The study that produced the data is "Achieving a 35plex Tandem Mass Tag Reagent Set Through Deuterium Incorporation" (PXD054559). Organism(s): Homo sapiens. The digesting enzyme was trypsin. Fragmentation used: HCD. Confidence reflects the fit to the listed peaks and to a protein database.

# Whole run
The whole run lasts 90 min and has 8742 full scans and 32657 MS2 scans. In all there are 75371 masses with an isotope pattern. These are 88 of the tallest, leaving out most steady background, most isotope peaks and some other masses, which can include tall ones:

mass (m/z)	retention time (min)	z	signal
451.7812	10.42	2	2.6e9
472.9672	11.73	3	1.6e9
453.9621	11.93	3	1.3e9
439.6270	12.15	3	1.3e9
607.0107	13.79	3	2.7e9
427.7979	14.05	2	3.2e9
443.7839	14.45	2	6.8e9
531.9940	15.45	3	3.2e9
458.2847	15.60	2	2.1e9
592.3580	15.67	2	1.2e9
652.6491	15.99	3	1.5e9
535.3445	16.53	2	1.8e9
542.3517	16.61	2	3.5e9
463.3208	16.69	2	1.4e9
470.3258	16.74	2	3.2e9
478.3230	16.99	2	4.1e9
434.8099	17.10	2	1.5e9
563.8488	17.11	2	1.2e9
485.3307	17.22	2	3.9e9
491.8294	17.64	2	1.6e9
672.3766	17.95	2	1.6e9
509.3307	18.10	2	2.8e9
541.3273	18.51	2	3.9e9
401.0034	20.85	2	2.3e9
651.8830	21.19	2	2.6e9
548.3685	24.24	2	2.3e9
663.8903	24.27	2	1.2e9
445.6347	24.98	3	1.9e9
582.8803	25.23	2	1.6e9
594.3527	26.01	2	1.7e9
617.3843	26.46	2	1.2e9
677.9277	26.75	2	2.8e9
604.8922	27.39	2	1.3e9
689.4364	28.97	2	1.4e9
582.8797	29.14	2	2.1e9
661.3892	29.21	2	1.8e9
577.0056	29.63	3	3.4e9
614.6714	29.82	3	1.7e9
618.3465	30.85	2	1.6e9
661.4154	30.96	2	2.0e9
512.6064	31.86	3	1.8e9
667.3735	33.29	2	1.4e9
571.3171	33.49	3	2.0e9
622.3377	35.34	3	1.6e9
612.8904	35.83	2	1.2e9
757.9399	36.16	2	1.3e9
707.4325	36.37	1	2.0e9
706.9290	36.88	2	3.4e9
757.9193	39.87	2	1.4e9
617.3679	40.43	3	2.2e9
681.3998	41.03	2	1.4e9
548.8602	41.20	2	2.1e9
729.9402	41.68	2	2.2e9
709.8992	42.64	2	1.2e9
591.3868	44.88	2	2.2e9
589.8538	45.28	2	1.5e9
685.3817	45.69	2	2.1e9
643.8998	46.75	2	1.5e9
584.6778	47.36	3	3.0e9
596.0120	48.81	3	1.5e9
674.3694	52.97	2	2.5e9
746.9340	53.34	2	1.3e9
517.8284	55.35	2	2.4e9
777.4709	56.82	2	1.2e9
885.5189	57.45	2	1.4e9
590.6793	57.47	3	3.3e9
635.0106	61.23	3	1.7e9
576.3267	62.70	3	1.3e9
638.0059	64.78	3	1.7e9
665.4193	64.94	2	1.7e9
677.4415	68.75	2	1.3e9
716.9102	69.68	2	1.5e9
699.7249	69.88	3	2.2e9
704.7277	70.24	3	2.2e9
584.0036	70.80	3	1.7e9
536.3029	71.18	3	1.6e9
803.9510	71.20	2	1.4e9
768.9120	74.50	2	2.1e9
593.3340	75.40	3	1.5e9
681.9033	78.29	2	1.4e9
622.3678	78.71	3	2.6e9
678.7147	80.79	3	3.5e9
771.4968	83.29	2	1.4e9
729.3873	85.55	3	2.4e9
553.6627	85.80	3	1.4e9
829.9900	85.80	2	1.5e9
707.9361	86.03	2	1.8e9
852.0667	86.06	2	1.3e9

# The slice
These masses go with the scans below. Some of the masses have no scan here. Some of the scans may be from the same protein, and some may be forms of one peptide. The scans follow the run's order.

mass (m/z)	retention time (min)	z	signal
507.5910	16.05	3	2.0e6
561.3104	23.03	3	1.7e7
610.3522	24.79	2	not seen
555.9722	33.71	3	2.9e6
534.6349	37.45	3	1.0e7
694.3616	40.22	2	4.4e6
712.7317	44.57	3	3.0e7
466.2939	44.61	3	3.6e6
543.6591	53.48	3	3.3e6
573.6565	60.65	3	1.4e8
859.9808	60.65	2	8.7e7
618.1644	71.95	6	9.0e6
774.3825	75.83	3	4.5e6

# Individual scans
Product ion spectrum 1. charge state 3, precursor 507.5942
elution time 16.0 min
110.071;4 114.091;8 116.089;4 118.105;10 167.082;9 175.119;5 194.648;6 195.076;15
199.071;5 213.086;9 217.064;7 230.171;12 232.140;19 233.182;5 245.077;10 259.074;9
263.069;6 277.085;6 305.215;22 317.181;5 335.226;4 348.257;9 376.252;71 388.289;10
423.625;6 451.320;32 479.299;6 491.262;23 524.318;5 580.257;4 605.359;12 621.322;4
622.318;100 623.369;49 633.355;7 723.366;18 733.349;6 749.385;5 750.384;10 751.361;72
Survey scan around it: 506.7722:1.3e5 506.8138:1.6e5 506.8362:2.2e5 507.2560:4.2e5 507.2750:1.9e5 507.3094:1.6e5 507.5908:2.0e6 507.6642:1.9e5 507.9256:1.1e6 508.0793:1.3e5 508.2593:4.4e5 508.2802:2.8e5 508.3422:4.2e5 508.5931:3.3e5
Proposed peptides:
* [TMTpro]-AMDEM[Oxidation]N[Deamidated]GK[TMTpro]	likely
* [TMTpro]-AMDEM[Oxidation]NGK[TMTpro] isolated at M+1	unlikely
Peak labels for the leading candidate: y1 at 451.320, y3 at 623.369, b1 at 376.252, b3 at 622.318, b4 at 751.361, y3-H2O at 605.359, b4-H2O at 733.349, a1 at 348.257, a2 at 479.299, a4 at 723.366, DE internal at 245.077, EM[Oxidation]-H2O internal at 259.074, M[Oxidation]N[Deamidated] internal at 263.069, EM[Oxidation] internal at 277.085, cleaved tag at 305.215

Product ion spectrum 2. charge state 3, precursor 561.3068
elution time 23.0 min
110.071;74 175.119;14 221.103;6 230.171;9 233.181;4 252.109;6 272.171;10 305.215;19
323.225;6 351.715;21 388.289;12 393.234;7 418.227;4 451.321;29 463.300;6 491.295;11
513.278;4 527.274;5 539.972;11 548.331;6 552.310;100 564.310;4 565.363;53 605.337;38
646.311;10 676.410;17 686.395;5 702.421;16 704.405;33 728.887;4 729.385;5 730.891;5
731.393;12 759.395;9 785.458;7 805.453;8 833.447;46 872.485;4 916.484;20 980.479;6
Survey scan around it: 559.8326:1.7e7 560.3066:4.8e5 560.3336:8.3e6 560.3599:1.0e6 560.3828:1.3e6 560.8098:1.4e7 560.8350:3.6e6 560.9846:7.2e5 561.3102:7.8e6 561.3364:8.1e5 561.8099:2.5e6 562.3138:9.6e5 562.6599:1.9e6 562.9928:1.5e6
Proposed peptides:
* [TMTpro]-WGGVEM[Oxidation]HNK[TMTpro]	confident
Peak labels: y1 at 451.321, y2 at 565.363, y3 at 702.421, y3²⁺ at 351.715, b1 at 491.295, b3 at 605.337, b4 at 704.405, b5 at 833.447, b6 at 980.479, y4-CH4SO at 785.458, b4-H2O at 686.395, b6-CH4SO at 916.484, a1 at 463.300, a4 at 676.410, a5 at 805.453, precursor-CH4SO³⁺ at 539.972, HN internal at 252.109, imm(H) at 110.071, cleaved tag at 305.215

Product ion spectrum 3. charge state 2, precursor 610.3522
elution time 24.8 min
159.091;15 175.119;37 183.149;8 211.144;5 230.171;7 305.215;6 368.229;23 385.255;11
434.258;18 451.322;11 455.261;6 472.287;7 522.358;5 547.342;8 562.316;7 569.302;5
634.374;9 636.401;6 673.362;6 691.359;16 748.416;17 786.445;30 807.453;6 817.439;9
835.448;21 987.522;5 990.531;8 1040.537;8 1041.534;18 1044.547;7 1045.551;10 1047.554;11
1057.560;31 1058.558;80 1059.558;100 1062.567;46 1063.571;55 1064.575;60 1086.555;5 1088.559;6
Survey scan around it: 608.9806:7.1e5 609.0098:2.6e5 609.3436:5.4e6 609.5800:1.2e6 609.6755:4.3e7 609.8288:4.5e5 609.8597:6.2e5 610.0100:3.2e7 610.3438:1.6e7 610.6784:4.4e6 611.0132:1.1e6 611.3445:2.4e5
Proposed peptides:
* [TMTpro]-ELSNSPLR	confident
Peak labels: y1 at 175.119, y3 at 385.255, y4 at 472.287, y6 at 673.362, y7 at 786.445, b1 at 434.258, b2 at 547.342, b3 at 634.374, b4 at 748.416, b5 at 835.448, y3-NH3 at 368.229, y4-NH3 at 455.261, y5-NH3 at 569.302, b5-H2O at 817.439, a5 at 807.453, cleaved tag at 305.215

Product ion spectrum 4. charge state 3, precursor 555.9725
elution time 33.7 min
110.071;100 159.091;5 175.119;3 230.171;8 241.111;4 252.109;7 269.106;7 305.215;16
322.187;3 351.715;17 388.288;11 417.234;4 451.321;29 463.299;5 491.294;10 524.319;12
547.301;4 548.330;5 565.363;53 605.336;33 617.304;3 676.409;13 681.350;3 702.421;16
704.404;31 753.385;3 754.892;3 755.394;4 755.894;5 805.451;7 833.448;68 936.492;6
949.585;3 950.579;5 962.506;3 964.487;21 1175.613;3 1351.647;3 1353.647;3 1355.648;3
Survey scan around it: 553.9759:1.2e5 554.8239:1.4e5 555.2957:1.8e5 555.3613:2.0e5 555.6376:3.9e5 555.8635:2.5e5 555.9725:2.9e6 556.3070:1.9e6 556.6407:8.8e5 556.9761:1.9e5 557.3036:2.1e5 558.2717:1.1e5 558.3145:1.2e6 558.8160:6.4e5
Against scan 2, this peptide measures about 16.00 Da lighter. The peaks in common include scan 2's b1, b3, b4, b5, y1, y2, y3 and y3²⁺. Moved by the same mass: scan 2's b6 to 964.487.
Proposed peptides:
* [TMTpro]-WGGVEMHNK[TMTpro]	confident
Peak labels: y1 at 451.321, y2 at 565.363, y3 at 702.421, y3²⁺ at 351.715, y4²⁺ at 417.234, y5 at 962.506, y8 at 1175.613, b1 at 491.294, b3 at 605.336, b4 at 704.404, b5 at 833.448, b6 at 964.487, a1 at 463.299, a4 at 676.409, a5 at 805.451, a6 at 936.492, MH-CO internal at 241.111, HN internal at 252.109, MH internal at 269.106, imm(H) at 110.071, imm(W) at 159.091, cleaved tag at 305.215

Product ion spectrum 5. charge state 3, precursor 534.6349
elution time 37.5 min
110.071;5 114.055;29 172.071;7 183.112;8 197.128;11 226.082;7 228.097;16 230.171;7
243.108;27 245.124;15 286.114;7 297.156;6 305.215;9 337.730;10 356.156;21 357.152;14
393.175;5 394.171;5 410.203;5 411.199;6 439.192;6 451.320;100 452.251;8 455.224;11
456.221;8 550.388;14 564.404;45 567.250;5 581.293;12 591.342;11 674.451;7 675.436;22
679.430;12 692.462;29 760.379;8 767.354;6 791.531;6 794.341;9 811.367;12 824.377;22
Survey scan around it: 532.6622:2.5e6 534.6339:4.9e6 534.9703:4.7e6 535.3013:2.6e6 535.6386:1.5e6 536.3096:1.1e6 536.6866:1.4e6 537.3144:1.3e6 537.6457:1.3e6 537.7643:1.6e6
Proposed peptides:
* [Acetyl]-ANQVNGNAVQLK[TMTpro]	confident
Peak labels: y1 at 451.320, y2 at 564.404, y3 at 692.462, y4 at 791.531, b1 at 114.055, b2 at 228.097, b3 at 356.156, b4 at 455.224, b8 at 811.367, y3-H2O at 674.451, y3-NH3 at 675.436, b8-NH3 at 794.341, NG internal at 172.071, NQ internal at 243.108, NGN internal at 286.114, NGNA internal at 357.152, NQVN internal at 456.221, cleaved tag at 305.215

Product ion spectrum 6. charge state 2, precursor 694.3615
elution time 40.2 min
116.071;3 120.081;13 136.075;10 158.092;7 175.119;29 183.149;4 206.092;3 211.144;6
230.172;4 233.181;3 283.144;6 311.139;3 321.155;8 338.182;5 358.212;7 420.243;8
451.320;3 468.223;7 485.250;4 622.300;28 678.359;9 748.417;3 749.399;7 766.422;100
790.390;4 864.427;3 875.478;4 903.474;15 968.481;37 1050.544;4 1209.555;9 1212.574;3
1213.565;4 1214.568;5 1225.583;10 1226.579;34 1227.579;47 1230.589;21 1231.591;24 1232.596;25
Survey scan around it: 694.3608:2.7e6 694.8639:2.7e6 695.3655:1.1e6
Proposed peptides:
* [TMTpro]-DSDAPLFYR	confident
Peak labels: y1 at 175.119, y2 at 338.182, y3 at 485.250, y6 at 766.422, y8 at 968.481, b1 at 420.243, b3 at 622.300, b5 at 790.390, b6 at 903.474, b7 at 1050.544, y1-NH3 at 158.092, y2-NH3 at 321.155, y3-NH3 at 468.223, y5-NH3 at 678.359, y6-NH3 at 749.399, y7-NH3 at 864.427, a6 at 875.478, PL-CO internal at 183.149, PL internal at 211.144, FY-CO internal at 283.144, FY internal at 311.139, PLF internal at 358.212, imm(F) at 120.081, imm(Y) at 136.075

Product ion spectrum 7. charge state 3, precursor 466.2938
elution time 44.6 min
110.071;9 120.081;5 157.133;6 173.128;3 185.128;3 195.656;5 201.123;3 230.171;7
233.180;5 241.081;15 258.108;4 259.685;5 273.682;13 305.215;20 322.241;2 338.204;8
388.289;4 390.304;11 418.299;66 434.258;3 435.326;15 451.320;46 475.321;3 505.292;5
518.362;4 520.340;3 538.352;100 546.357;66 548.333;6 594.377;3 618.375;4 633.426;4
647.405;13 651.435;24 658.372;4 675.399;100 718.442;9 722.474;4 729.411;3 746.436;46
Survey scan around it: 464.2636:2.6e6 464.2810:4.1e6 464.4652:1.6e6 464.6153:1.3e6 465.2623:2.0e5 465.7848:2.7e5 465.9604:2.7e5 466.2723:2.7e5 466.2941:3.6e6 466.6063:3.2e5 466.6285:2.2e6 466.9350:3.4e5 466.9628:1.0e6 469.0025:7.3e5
Proposed peptides:
* [TMTpro]-LQEALSK[TMTpro]	confident
Peak labels: y1 at 451.320, y2 at 538.352, y3 at 651.435, y4 at 722.474, b1 at 418.299, b2 at 546.357, b3 at 675.399, b4 at 746.436, y2-H2O at 520.340, y3-H2O at 633.426, b3-NH3 at 658.372, b4-NH3 at 729.411, a1 at 390.304, a2 at 518.362, a3 at 647.405, a4 at 718.442, AL-CO internal at 157.133, LS-CO internal at 173.128, AL internal at 185.128, LS internal at 201.123, QE internal at 258.108, cleaved tag at 305.215

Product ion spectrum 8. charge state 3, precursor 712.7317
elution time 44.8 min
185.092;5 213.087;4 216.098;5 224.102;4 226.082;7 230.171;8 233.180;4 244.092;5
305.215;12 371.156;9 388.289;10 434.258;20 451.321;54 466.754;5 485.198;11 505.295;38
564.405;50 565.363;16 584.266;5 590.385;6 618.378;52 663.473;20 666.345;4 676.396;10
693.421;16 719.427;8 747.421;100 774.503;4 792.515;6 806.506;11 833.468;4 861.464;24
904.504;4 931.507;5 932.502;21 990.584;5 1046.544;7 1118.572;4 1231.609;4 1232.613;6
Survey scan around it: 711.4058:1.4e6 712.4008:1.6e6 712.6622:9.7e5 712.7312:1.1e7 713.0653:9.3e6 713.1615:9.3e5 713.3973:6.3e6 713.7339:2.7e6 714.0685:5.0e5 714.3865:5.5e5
Proposed peptides:
* [TMTpro]-EALEPSGENVIQNK[TMTpro]	confident
Peak labels: y1 at 451.321, y2 at 565.363, y3 at 693.421, y4 at 806.506, b1 at 434.258, b2 at 505.295, b3 at 618.378, b4 at 747.421, b6 at 931.507, b9 at 1231.609, y3-NH3 at 676.396, a3 at 590.385, a4 at 719.427, PS internal at 185.092, EN-CO internal at 216.098, EN-H2O internal at 226.082, EN internal at 244.092, EPSG internal at 371.156, PSGEN internal at 485.198, PSGENV internal at 584.266, cleaved tag at 305.215

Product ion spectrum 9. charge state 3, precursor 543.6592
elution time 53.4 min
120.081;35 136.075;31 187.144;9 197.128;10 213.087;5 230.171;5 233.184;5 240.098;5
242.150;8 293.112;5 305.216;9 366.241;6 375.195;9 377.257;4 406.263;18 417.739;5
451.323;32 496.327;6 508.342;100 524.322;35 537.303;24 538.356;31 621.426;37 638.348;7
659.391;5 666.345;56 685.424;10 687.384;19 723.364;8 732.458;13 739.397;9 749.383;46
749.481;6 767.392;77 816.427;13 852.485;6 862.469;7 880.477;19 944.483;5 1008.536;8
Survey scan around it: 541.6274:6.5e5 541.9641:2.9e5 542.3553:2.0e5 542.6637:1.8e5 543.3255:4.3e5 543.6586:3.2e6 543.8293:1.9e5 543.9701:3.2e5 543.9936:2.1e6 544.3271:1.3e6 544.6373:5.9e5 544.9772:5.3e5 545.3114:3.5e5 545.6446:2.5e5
Proposed peptides:
* [TMTpro]-TMETLQLGK[TMTpro]	probable
Peak labels: y1 at 451.323, y2 at 508.342, y3 at 621.426, y4 at 749.481, b1 at 406.263, b2 at 537.303, b3 at 666.345, b4 at 767.392, b5 at 880.477, b6 at 1008.536, y4-NH3 at 732.458, b4-H2O at 749.383, b5-H2O at 862.469, a3 at 638.348, a4 at 739.397, a5 at 852.485, LQ internal at 242.150, cleaved tag at 305.216

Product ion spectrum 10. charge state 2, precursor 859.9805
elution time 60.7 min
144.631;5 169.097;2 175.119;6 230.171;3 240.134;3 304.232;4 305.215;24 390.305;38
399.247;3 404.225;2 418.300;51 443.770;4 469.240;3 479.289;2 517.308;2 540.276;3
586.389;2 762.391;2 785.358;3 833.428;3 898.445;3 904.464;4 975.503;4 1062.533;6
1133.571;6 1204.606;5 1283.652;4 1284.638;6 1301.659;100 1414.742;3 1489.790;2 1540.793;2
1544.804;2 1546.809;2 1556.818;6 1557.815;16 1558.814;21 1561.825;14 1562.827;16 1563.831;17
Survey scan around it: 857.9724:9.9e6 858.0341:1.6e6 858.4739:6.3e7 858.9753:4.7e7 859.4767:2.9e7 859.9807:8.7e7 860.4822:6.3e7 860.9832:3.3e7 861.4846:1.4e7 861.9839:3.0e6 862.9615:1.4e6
Proposed peptides:
* [TMTpro]-IPAASAAAMNLASAR	confident
Peak labels: y1 at 175.119, y4 at 404.225, y5 at 517.308, y7 at 762.391, y8 at 833.428, y9 at 904.464, y10 at 975.503, y11 at 1062.533, y12 at 1133.571, y13 at 1204.606, y14 at 1301.659, b1 at 418.300, b3 at 586.389, y14-H2O at 1283.652, y14-NH3 at 1284.638, a1 at 390.305, PA internal at 169.097, PAA internal at 240.134, PAASAA internal at 469.240, cleaved tag at 305.215

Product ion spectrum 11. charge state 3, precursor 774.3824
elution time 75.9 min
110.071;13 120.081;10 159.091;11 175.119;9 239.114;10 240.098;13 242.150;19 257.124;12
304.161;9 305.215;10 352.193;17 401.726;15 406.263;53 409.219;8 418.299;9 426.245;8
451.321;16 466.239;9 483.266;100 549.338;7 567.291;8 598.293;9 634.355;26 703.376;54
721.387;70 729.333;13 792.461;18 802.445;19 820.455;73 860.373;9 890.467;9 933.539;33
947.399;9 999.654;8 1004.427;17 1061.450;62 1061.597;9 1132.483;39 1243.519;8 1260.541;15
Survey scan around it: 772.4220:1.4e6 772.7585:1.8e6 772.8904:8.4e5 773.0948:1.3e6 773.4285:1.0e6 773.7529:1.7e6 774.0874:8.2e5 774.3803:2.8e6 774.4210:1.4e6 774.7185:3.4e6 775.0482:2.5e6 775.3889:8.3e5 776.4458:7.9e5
Proposed peptides:
* [TMTpro]-TPMSVLQQAGGSMMDGPGPR	confident
Peak labels: y1 at 175.119, y4 at 426.245, y5 at 483.266, y6 at 598.293, y7 at 729.333, y8 at 860.373, y9 at 947.399, y10 at 1004.427, y11 at 1061.450, y12 at 1132.483, y13 at 1260.541, b1 at 406.263, b3 at 634.355, b4 at 721.387, b5 at 820.455, b6 at 933.539, b7 at 1061.597, y4-NH3 at 409.219, y5-NH3 at 466.239, y13-NH3 at 1243.519, b4-H2O at 703.376, b5-H2O at 802.445, a5 at 792.461, LQ internal at 242.150, QQ internal at 257.124, cleaved tag at 305.215

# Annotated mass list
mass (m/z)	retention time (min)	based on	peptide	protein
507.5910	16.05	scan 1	[TMTpro]-AMDEM[Oxidation]N[Deamidated]GK[TMTpro] (uncertain)	HNRNPR
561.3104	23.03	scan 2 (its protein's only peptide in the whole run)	[TMTpro]-WGGVEM[Oxidation]HNK[TMTpro]	HK2 (rests on one peptide)
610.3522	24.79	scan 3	[TMTpro]-ELSNSPLR	SRRM2
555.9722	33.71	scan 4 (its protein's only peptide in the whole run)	[TMTpro]-WGGVEMHNK[TMTpro]	HK2 (rests on one peptide)
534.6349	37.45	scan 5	[Acetyl]-ANQVNGNAVQLK[TMTpro]	HNRNPR
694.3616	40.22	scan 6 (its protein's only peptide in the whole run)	[TMTpro]-DSDAPLFYR	SMYD4 (rests on one peptide)
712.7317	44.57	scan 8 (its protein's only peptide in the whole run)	[TMTpro]-EALEPSGENVIQNK[TMTpro]	ERLIN1 (rests on one peptide)
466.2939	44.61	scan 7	[TMTpro]-LQEALSK[TMTpro]	SECISBP2L
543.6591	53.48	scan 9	[TMTpro]-TMETLQLGK[TMTpro]	SECISBP2L
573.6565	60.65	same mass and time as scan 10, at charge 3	[TMTpro]-IPAASAAAMNLASAR	SRRM2
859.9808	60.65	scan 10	[TMTpro]-IPAASAAAMNLASAR	SRRM2
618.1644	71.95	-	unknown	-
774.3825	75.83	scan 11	[TMTpro]-TPMSVLQQAGGSMMDGPGPR	SRRM2

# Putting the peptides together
- Scans 1 and 5: 2 peptides of Heterogeneous nuclear ribonucleoprotein R (HNRNPR, O43390). These scans cover residues 2-13 and 390-397 of its 633 residues.
- Scans 3, 10 and 11: 3 peptides of Serine/arginine repetitive matrix protein 2 (SRRM2, Q9UQ35). These scans cover residues 1316-1323, 2144-2163 and 2232-2246 of its 2752 residues.
- Scans 7 and 9: 2 peptides of Selenocysteine insertion sequence-binding protein 2-like (SECISBP2L, Q93073). These scans cover residues 472-478 and 1027-1035 of its 1101 residues.